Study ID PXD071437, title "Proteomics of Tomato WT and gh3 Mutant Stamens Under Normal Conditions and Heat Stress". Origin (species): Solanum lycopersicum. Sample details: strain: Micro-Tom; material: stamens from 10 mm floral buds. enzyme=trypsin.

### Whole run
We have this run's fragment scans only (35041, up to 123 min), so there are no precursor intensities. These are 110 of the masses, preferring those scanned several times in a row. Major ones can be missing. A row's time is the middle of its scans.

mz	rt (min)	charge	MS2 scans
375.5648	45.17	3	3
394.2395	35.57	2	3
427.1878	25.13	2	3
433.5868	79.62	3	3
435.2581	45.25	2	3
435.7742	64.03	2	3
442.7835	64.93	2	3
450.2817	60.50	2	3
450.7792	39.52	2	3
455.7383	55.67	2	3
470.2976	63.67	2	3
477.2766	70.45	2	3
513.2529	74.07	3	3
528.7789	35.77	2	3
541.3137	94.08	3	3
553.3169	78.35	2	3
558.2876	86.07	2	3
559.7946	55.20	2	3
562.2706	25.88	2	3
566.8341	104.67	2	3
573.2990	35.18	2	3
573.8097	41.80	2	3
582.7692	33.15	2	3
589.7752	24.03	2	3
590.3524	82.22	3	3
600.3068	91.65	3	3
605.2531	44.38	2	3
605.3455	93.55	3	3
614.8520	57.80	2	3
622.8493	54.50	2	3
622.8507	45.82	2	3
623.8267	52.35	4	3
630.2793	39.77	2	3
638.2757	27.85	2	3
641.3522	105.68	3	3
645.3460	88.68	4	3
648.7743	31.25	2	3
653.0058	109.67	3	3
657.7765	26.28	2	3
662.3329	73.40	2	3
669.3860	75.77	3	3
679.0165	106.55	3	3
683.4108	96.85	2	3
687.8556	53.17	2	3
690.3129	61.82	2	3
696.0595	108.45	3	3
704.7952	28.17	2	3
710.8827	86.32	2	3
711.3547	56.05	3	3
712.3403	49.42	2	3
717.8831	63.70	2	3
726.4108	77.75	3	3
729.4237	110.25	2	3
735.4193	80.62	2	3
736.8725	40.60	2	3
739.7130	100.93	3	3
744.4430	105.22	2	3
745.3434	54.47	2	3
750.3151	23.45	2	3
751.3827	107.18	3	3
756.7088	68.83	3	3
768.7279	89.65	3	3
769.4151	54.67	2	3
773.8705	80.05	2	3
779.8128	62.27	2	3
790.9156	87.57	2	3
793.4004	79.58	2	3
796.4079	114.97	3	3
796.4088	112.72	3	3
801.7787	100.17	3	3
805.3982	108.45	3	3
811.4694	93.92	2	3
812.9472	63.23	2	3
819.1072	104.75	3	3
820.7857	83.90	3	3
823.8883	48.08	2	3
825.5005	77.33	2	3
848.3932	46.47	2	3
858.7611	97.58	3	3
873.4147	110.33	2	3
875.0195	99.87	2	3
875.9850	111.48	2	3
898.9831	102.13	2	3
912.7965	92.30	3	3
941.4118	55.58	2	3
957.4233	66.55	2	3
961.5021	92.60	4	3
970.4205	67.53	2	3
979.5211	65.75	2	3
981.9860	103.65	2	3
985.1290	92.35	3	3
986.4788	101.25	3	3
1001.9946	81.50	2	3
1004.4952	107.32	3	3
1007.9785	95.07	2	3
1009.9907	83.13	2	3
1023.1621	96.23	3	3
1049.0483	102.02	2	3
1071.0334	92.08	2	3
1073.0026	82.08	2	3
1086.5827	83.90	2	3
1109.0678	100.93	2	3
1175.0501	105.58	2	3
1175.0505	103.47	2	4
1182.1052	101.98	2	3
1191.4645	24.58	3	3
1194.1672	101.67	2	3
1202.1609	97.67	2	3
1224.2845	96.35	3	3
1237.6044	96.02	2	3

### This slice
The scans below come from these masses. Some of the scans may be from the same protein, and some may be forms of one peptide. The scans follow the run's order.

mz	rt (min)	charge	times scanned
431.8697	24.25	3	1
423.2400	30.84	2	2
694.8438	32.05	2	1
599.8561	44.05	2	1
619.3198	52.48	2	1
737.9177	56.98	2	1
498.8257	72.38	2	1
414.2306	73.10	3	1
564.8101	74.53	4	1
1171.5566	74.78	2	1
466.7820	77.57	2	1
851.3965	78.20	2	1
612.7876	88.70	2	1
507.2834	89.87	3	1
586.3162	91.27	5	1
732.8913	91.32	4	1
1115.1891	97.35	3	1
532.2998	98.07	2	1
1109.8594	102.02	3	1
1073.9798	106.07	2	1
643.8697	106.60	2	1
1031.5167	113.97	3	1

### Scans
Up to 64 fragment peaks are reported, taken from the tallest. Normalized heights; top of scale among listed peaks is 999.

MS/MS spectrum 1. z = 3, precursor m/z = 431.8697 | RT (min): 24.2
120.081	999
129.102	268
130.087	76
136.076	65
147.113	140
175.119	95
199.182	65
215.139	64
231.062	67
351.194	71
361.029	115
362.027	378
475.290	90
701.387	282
Putative peptide: FDDTNPEAEKK (prob. 0.90)
From: glutamine--tRNA ligase (LOC101251979, A0A3Q7GEE9)
Marked peaks: 120.081 immonium F | 701.387 y6 | 129.102 y1-H2O | 147.113 y1 | 475.290 y4 | 130.087 y1-NH3 | 351.194 y6++ | 231.062 DD internal

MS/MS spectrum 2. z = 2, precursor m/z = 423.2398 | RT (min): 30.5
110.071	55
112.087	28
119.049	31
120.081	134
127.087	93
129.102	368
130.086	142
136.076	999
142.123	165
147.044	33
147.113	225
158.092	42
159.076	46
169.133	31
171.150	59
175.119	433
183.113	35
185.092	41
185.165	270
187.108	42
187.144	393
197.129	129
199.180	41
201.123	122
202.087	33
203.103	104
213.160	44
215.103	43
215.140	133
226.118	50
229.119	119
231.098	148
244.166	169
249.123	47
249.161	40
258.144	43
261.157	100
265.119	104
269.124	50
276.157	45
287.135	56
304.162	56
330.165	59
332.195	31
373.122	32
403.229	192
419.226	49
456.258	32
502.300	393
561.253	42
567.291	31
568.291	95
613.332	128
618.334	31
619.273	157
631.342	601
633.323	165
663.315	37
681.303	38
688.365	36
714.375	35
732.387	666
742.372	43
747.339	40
Putative peptide: ITEVVER (prob. 0.90); else LTEVVER (prob. 0.05)
The sequence fits with Ile and with Leu.
From: histidinol-phosphate transaminase (A0A3Q7FWL3)
Marked peaks for the leading candidate: 732.387 y6 | 631.342 y5 | 175.119 y1 | 187.144 a2 | 502.300 y4 | 403.229 y3 | 215.140 b2 | 197.129 b2-H2O | 613.332 y5-H2O | 330.165 TEV internal | 287.135 y2-NH3 | 304.162 y2 | 158.092 y1-NH3 | 714.375 y6-H2O | 112.087 immonium R-NH3

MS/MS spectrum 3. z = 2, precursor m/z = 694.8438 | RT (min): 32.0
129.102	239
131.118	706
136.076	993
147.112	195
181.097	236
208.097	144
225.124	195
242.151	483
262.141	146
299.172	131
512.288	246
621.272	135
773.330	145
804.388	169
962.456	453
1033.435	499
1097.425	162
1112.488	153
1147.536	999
Putative peptide: LQGQGTYEHLDK (prob. 0.99)
From: Glutamate-1-semialdehyde 2,1-aminomutase, chloroplastic (Q40147)
Marked peaks: 1147.536 y10 | 136.076 immonium Y | 242.151 b2 | 962.456 y8 | 512.288 y4 | 129.102 y1-H2O | 225.124 b2-NH3 | 147.112 y1 | 804.388 y6 | 262.141 y2 | 299.172 b3

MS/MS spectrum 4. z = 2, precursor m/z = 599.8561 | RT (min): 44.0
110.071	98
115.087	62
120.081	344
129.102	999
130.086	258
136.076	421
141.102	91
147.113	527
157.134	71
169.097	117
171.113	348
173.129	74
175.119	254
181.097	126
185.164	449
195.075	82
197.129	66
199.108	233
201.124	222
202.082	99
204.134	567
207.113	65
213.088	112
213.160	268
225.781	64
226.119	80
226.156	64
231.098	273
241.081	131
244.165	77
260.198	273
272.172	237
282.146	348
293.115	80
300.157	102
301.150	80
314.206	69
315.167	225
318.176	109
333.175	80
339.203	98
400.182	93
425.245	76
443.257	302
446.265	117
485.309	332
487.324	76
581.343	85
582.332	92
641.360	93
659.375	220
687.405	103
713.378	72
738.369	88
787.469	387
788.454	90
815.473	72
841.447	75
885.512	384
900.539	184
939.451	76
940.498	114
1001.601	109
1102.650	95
Putative peptide: no peptide assigned

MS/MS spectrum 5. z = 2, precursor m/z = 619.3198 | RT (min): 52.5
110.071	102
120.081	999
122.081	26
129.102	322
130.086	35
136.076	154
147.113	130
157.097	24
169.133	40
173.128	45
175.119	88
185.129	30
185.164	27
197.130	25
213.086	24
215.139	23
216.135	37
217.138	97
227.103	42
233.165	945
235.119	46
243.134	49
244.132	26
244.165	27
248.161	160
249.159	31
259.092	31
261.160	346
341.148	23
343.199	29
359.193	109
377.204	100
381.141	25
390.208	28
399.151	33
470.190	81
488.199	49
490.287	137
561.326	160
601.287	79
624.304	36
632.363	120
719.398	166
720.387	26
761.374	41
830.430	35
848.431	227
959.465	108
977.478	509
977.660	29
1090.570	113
Putative peptide: FLEESAALETK (prob. 0.99)
From: Uncharacterized protein (A0A3Q7GY01)
Marked peaks: 120.081 immonium F | 233.165 a2 | 977.478 y9 | 261.160 b2 | 129.102 y1-H2O | 848.431 y8 | 719.398 y7 | 248.161 y2 | 561.326 y5 | 490.287 y4 | 147.113 y1 | 632.363 y6 | 1090.570 y10 | 359.193 y3-H2O | 959.465 y9-H2O | 377.204 y3 | 243.134 LE internal | 830.430 y8-H2O | 130.086 y1-NH3 | 259.092 EE internal | 185.129 AL internal | 343.199 SAAL internal | 390.208 b3 | 215.139 LE-CO internal

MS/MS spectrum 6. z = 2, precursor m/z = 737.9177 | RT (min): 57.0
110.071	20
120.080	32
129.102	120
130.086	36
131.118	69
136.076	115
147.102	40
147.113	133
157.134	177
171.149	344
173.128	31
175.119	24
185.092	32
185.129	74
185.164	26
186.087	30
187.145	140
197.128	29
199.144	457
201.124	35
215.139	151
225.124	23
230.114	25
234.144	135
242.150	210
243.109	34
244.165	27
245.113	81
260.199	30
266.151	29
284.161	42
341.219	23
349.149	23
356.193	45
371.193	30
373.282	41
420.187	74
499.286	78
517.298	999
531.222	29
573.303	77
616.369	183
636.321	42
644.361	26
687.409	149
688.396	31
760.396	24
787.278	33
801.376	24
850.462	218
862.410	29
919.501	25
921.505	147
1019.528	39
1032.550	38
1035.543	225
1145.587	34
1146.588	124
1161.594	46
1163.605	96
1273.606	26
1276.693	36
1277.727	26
Putative peptide: VVIQNAYAVPSVSK (prob. 0.99)
From: glutamine--tRNA ligase (LOC101251979, A0A3Q7GEE9)
Marked peaks: 517.298 y5 | 199.144 b2 | 171.149 a2 | 1035.543 y10 | 850.462 y8 | 242.150 IQ internal | 616.369 y6 | 687.409 y7 | 921.505 y9 | 234.144 y2 | 147.113 y1 | 1146.588 y11-NH3 | 129.102 y1-H2O | 136.076 immonium Y | 1163.605 y11 | 499.286 y5-H2O | 573.303 y11-H2O++ | 420.187 NAYA internal | 356.193 IQN internal | 284.161 VPS internal | 130.086 y1-NH3 | 1276.693 y12 | 1145.587 y11-H2O | 243.109 QN internal | 185.092 PS internal | 371.193 PSVS internal | 186.087 NA internal | 266.151 VPS-H2O internal | 197.128 VP internal | 341.219 VIQ internal | 349.149 NAY internal

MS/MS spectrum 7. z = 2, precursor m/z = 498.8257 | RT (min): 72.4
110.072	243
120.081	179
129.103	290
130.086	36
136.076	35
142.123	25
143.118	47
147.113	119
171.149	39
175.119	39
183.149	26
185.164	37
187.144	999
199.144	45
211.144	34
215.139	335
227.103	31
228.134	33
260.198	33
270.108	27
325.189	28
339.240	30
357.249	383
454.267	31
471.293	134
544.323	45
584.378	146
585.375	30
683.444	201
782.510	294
Putative peptide: TLVVLNPLK (prob. 0.99)
From: glutamine--tRNA ligase (LOC101251979, A0A3Q7GEE9)
Marked peaks: 187.144 a2 | 357.249 y3 | 215.139 b2 | 782.510 y7 | 129.103 y1-H2O | 683.444 y6 | 584.378 y5 | 471.293 y4 | 147.113 y1 | 199.144 VV internal | 171.149 VV-CO internal | 130.086 y1-NH3 | 211.144 PL internal | 228.134 LN internal | 260.198 y2 | 454.267 y4-NH3 | 339.240 y3-H2O | 325.189 LNP internal | 183.149 PL-CO internal

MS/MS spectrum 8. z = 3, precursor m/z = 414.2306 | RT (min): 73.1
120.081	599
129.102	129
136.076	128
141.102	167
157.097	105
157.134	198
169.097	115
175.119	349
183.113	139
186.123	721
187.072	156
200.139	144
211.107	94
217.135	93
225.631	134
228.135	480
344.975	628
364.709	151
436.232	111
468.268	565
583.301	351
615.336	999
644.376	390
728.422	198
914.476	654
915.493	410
Putative peptide: INVGELFGHVR (prob. 0.99)
From: glutamine--tRNA ligase (LOC101251979, A0A3Q7GEE9)
Marked peaks: 615.336 y5 | 914.476 y8 | 120.081 immonium F | 468.268 y4 | 228.135 b2 | 175.119 y1 | 728.422 y6 | 187.072 GE internal | 200.139 a2 | 129.102 VG-CO internal | 157.097 VG internal | 211.107 b2-NH3

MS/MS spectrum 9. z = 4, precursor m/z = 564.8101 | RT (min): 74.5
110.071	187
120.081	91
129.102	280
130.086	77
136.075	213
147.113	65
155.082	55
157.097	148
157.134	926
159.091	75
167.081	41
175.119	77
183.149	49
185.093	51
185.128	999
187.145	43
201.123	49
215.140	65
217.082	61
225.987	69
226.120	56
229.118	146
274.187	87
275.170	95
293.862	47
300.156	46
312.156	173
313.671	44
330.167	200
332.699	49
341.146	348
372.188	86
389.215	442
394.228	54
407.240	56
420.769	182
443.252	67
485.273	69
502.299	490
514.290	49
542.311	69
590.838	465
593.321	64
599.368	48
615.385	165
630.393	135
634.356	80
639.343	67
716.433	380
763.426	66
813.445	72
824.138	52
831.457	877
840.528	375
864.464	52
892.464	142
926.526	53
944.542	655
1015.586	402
Putative peptide: GVLHWVAEPSPGADPLKVEVR (prob. 0.99)
From: glutamine--tRNA ligase (LOC101251979, A0A3Q7GEE9)
Marked peaks: 502.299 y4 | 590.838 y11++ | 840.528 y7 | 341.146 PGAD internal | 129.102 a2 | 110.071 immonium H | 420.769 y7++ | 157.097 b2 | 892.464 b8 | 630.393 y5 | 274.187 y2 | 634.356 y12++ | 175.119 y1 | 159.091 immonium W | 542.311 y10++ | 485.273 y4-NH3 | 763.426 b7 | 593.321 b5 | 226.120 PGA internal | 407.240 b4 | 394.228 y11+++ | 300.156 VAE internal

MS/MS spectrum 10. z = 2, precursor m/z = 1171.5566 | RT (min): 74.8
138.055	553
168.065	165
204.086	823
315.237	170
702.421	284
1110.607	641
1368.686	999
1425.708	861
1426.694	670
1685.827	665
Putative peptide: LDANENPYGPPPEVNEALGSMK (prob. 0.60)
From: histidinol-phosphate transaminase (A0A3Q7FWL3), if the peptide is right
Marked peaks: 1368.686 y13 | 1425.708 y14 | 1685.827 y16

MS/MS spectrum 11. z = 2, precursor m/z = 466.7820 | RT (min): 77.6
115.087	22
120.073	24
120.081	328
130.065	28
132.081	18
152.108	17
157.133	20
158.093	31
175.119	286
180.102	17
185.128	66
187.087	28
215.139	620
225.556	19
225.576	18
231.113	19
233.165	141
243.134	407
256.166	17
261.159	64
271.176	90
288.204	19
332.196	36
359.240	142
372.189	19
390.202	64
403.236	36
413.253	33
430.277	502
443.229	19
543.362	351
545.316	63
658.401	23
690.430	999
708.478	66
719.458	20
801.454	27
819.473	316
Putative peptide: LEFLAAIR (prob. 0.99)
From: Glutamate-1-semialdehyde 2,1-aminomutase, chloroplastic (Q40147)
Marked peaks: 690.430 y6 | 215.139 a2 | 430.277 y4 | 243.134 b2 | 543.362 y5 | 120.081 immonium F | 819.473 y7 | 175.119 y1 | 359.240 y3 | 233.165 FL-CO internal | 271.176 y2-NH3 | 185.128 LA internal | 261.159 FL internal | 390.202 b3 | 403.236 FLAA internal | 332.196 FLA internal | 413.253 y4-NH3 | 158.093 y1-NH3 | 157.133 LA-CO internal | 372.189 b3-H2O | 288.204 y2 | 256.166 LAA internal

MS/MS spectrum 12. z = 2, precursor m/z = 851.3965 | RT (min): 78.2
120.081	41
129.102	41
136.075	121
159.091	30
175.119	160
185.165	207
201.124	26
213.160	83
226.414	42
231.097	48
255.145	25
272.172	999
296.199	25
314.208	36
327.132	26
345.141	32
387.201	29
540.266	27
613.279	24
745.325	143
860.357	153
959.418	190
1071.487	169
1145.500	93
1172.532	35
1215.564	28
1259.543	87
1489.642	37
Putative peptide: LVTENWVDGWDDPR (prob. 0.99)
From: glutamine--tRNA ligase (LOC101251979, A0A3Q7GEE9)
Marked peaks: 272.172 y2 | 185.165 a2 | 959.418 y8 | 175.119 y1 | 860.357 y7 | 745.325 y6 | 1145.500 y9 | 1259.543 y10 | 213.160 b2 | 231.097 TE internal | 1489.642 y12 | 314.208 b3 | 345.141 TEN internal | 159.091 immonium W | 387.201 y3 | 540.266 b5-NH3 | 327.132 TEN-H2O internal | 201.124 VT internal | 255.145 y2-NH3 | 296.199 b3-H2O

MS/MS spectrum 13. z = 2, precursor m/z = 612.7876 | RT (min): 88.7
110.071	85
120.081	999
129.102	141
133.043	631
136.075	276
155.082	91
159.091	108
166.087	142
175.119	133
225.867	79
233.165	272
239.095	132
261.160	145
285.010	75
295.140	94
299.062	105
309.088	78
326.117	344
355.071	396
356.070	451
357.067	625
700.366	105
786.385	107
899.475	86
Putative peptide: no reliable match

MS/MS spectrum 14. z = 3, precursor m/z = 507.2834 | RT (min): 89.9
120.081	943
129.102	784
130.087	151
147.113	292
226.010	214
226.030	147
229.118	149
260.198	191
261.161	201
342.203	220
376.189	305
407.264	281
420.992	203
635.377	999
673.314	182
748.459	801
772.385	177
Putative peptide: VKEDSNVLDLFLK (prob. 0.99)
From: glutamine--tRNA ligase (LOC101251979, A0A3Q7GEE9)
Marked peaks: 635.377 y5 | 120.081 immonium F | 748.459 y6 | 129.102 y1-H2O | 376.189 DLF internal | 147.113 y1 | 407.264 y3 | 342.203 LDL internal | 261.161 LF internal | 260.198 y2 | 673.314 b6 | 772.385 b7 | 130.087 y1-NH3 | 229.118 LD internal

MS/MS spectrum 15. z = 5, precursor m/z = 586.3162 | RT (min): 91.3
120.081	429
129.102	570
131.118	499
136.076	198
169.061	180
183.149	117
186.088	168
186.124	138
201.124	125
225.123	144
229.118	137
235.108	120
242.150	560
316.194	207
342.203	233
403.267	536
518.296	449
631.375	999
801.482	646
Putative peptide: LQGQGTYEHLDKITAELTQGILDAGKK (prob. 0.60)
From: Glutamate-1-semialdehyde 2,1-aminomutase, chloroplastic (Q40147), if the peptide is right
Marked peaks: 631.375 y6 | 801.482 y8 | 129.102 y1-H2O | 242.150 b2 | 403.267 y4 | 518.296 y5 | 342.203 ILD internal | 316.194 y6++ | 136.076 immonium Y | 186.088 QG internal | 225.123 b2-NH3 | 186.124 GK internal | 229.118 LD internal | 201.124 LD-CO internal

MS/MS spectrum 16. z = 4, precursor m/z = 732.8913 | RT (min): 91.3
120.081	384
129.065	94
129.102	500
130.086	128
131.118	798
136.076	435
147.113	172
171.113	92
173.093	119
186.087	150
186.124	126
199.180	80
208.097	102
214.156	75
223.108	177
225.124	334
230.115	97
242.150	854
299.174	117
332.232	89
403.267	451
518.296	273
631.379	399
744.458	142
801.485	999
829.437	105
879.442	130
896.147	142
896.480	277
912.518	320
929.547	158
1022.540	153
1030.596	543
Putative peptide: LQGQGTYEHLDKITAELTQGILDAGKK selected as M+1 (prob. 0.85)
From: Glutamate-1-semialdehyde 2,1-aminomutase, chloroplastic (Q40147)
Marked peaks: 801.485 y8 | 242.150 b2 | 1030.596 y10 | 129.102 y1-H2O | 403.267 y4 | 136.076 immonium Y | 631.379 y6 | 225.124 b2-NH3 | 912.518 y9-NH3 | 896.480 y25+++ M+1 | 518.296 y5 | 147.113 y1 | 929.547 y9 | 186.087 QG internal | 744.458 y7 | 896.147 y25+++ | 130.086 y1-NH3 | 186.124 GK internal | 173.093 TA internal | 299.174 b3 | 230.115 TQ internal | 129.065 AG internal | 171.113 GI internal | 332.232 y3 | 214.156 a2

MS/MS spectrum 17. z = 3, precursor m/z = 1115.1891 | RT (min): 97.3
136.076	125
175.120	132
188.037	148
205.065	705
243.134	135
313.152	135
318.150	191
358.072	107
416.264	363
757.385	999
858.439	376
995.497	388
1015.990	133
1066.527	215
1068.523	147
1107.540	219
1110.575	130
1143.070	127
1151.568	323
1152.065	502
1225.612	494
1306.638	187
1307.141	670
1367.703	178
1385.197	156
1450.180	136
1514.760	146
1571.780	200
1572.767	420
Putative peptide: GM[Oxidation]LEEGVYFAPSQFEAGFTSLAHTPEDIQR (prob. 0.90)
From: Glutamate-1-semialdehyde 2,1-aminomutase, chloroplastic (Q40147)
Marked peaks: 757.385 y6 | 205.065 b2 | 1152.065 y21++ M+1 | 995.497 y8 | 858.439 y7 | 416.264 y3 | 1151.568 y21++ | 1107.540 y20-NH3++ | 1066.527 y9 | 1571.780 y14 | 318.150 b3 | 1306.638 y23++ | 1367.703 y12 | 1514.760 y13 | 243.134 LE internal | 313.152 PSQ internal | 175.120 y1 | 1143.070 y21-NH3++ | 136.076 immonium Y

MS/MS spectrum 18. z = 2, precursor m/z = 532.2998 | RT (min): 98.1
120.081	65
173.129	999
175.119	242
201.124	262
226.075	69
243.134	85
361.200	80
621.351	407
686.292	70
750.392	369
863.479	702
Putative peptide: SIIEFLWR (prob. 0.99)
From: histidinol-phosphate transaminase (A0A3Q7FWL3)
Marked peaks: 173.129 a2 | 863.479 y6 | 621.351 y4 | 750.392 y5 | 201.124 b2 | 175.119 y1 | 243.134 IE internal | 361.200 y2 | 120.081 immonium F

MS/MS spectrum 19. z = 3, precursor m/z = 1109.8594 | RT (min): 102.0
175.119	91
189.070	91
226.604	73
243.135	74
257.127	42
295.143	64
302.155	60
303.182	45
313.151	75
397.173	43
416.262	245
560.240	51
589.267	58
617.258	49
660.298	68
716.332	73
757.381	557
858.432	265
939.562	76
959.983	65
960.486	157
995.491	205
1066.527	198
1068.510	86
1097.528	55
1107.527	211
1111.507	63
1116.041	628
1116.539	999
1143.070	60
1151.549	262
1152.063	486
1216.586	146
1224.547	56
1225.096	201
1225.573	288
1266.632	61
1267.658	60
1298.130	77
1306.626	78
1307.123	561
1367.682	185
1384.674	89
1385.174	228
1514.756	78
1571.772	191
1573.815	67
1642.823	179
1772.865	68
Against scan 17, this peptide measures about 15.99 Da lighter. The peaks in common include scan 17's y7, y8, y9, y12, y13, y14, y21++ and y23++. Shifted by that mass: scan 17's b2 to 189.070, b3 to 302.155.
Putative peptide: GMLEEGVYFAPSQFEAGFTSLAHTPEDIQR (prob. 0.99)
From: Glutamate-1-semialdehyde 2,1-aminomutase, chloroplastic (Q40147)
Marked peaks: 1116.539 y20++ M+1 | 1116.041 y20++ | 757.381 y6 | 858.432 y7 | 1151.549 y21++ | 416.262 y3 | 1385.174 y25++ M+1 | 1107.527 y20-NH3++ | 995.491 y8 | 1225.096 y22++ | 1066.527 y9 | 1571.772 y14 | 1367.682 y12 | 1642.823 y15 | 1216.586 y22-NH3++ | 189.070 b2 | 175.119 y1 | 1384.674 y25++ | 1306.626 y23++ | 1514.756 y13 | 1298.130 y23-NH3++ | 313.151 PSQ internal | 243.135 LE internal | 716.332 b7 | 660.298 PSQFEA internal | 959.983 y17++ | 295.143 PSQ-H2O internal | 1266.632 y11 | 302.155 b3 | 589.267 a6 | 560.240 b5 | 617.258 b6 | 303.182 y2

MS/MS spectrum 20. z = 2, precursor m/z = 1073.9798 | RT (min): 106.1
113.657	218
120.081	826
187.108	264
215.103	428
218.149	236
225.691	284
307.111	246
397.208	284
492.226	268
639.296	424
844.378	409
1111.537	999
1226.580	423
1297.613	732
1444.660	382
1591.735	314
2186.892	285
Putative peptide: GM[Oxidation]FGFFFADGPIYNFSDAK (prob. 0.90)
From: Glutamate-1-semialdehyde 2,1-aminomutase, chloroplastic (Q40147)
Marked peaks: 1111.537 y10 | 120.081 immonium F | 1297.613 y12 | 844.378 y7 | 1444.660 y13 | 1591.735 y14 | 218.149 y2

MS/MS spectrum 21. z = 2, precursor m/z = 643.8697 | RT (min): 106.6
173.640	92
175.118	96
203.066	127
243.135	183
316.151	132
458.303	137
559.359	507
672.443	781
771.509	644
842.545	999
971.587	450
Putative peptide: SDLEAVLTAVLR (prob. 0.99)
From: TLDc domain-containing protein (LOC101251635, A0A3Q7JG19)
Marked peaks: 842.545 y8 | 672.443 y6 | 771.509 y7 | 559.359 y5 | 971.587 y9 | 243.135 LE internal | 458.303 y4 | 316.151 b3 | 203.066 b2 | 175.118 y1

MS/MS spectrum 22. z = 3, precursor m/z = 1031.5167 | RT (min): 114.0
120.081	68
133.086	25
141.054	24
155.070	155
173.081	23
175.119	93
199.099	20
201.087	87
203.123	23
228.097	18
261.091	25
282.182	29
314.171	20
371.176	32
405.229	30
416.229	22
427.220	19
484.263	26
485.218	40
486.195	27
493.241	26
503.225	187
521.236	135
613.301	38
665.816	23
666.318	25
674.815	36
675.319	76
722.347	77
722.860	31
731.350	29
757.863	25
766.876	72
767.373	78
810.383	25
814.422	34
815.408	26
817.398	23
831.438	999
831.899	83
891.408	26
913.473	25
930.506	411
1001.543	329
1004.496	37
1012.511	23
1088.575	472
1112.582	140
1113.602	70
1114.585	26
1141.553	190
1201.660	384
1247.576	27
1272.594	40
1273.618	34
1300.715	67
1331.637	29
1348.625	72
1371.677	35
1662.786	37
Putative peptide: GTSFGAPC[Carbamidomethyl]LLENTLAEMVISAVPSIEMVR (prob. 0.90)
From: Glutamate-1-semialdehyde 2,1-aminomutase, chloroplastic (Q40147)
Marked peaks: 831.438 y7 | 1088.575 y10 | 930.506 y8 | 1201.660 y11 | 1001.543 y9 | 503.225 b6-H2O | 521.236 b6 | 175.119 y1 | 201.087 AE internal | 1348.625 b13 | 120.081 immonium F | 1300.715 y12 | 613.301 PC[Carbamidomethyl]LLE internal | 1004.496 b10 | 814.422 y7-NH3 | 371.176 PC[Carbamidomethyl]L internal | 405.229 y3 | 1247.576 b12 | 891.408 b9 | 493.241 a6 | 484.263 PC[Carbamidomethyl]LL internal | 913.473 y8-NH3 | 261.091 EM internal | 1012.511 y28+++ | 416.229 y7++ | 314.171 LAE internal | 427.220 PSIE internal | 228.097 b3-H2O

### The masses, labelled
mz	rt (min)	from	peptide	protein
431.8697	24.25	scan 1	FDDTNPEAEKK	glutamine--tRNA ligase (A0A3Q7GEE9)
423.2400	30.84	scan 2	ITEVVER	histidinol-phosphate transaminase (A0A3Q7FWL3)
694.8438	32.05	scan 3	LQGQGTYEHLDK	Glutamate-1-semialdehyde 2,1-aminomutase, chloroplastic (Q40147)
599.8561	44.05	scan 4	unlabelled	-
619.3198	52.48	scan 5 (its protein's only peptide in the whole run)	FLEESAALETK	Uncharacterized protein (A0A3Q7GY01) (rests on one peptide)
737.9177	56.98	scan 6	VVIQNAYAVPSVSK	glutamine--tRNA ligase (A0A3Q7GEE9)
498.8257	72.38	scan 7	TLVVLNPLK	glutamine--tRNA ligase (A0A3Q7GEE9)
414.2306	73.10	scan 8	INVGELFGHVR	glutamine--tRNA ligase (A0A3Q7GEE9)
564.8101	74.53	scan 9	GVLHWVAEPSPGADPLKVEVR	glutamine--tRNA ligase (A0A3Q7GEE9)
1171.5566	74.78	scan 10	LDANENPYGPPPEVNEALGSMK (uncertain)	histidinol-phosphate transaminase (A0A3Q7FWL3), if the peptide is right
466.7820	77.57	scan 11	LEFLAAIR	Glutamate-1-semialdehyde 2,1-aminomutase, chloroplastic (Q40147)
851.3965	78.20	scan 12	LVTENWVDGWDDPR	glutamine--tRNA ligase (A0A3Q7GEE9)
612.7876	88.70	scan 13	unlabelled	-
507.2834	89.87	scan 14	VKEDSNVLDLFLK	glutamine--tRNA ligase (A0A3Q7GEE9)
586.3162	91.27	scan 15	LQGQGTYEHLDKITAELTQGILDAGKK (uncertain)	Glutamate-1-semialdehyde 2,1-aminomutase, chloroplastic (Q40147), if the peptide is right
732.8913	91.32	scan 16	LQGQGTYEHLDKITAELTQGILDAGKK selected as M+1	Glutamate-1-semialdehyde 2,1-aminomutase, chloroplastic (Q40147)
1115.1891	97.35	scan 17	GM[Oxidation]LEEGVYFAPSQFEAGFTSLAHTPEDIQR	Glutamate-1-semialdehyde 2,1-aminomutase, chloroplastic (Q40147)
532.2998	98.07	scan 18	SIIEFLWR	histidinol-phosphate transaminase (A0A3Q7FWL3)
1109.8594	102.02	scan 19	GMLEEGVYFAPSQFEAGFTSLAHTPEDIQR	Glutamate-1-semialdehyde 2,1-aminomutase, chloroplastic (Q40147)
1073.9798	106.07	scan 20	GM[Oxidation]FGFFFADGPIYNFSDAK	Glutamate-1-semialdehyde 2,1-aminomutase, chloroplastic (Q40147)
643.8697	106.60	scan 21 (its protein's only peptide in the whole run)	SDLEAVLTAVLR	TLDc domain-containing protein (A0A3Q7JG19) (rests on one peptide)
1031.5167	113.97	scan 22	GTSFGAPC[Carbamidomethyl]LLENTLAEMVISAVPSIEMVR	Glutamate-1-semialdehyde 2,1-aminomutase, chloroplastic (Q40147)

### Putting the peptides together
- Scans 1, 6, 7, 8, 9, 12 and 14: 7 peptides of glutamine--tRNA ligase (LOC101251979, A0A3Q7GEE9). These scans cover residues 2-14, 146-156, 305-315, 510-523, 577-585, 687-707 and 734-747 of its 790 residues.
- Scans 2 and 18: 2 peptides of histidinol-phosphate transaminase (A0A3Q7FWL3). These scans cover residues 201-207 and 291-298 of its 414 residues. Scan 10 may belong here too.
- Scans 3, 11, 16, 17, 19, 20 and 22: 6 peptides of Glutamate-1-semialdehyde 2,1-aminomutase, chloroplastic (Q40147). These scans cover residues 138-166, 273-280, 371-397, 409-427 and 440-469 of its 481 residues. Scan 15 may belong here too.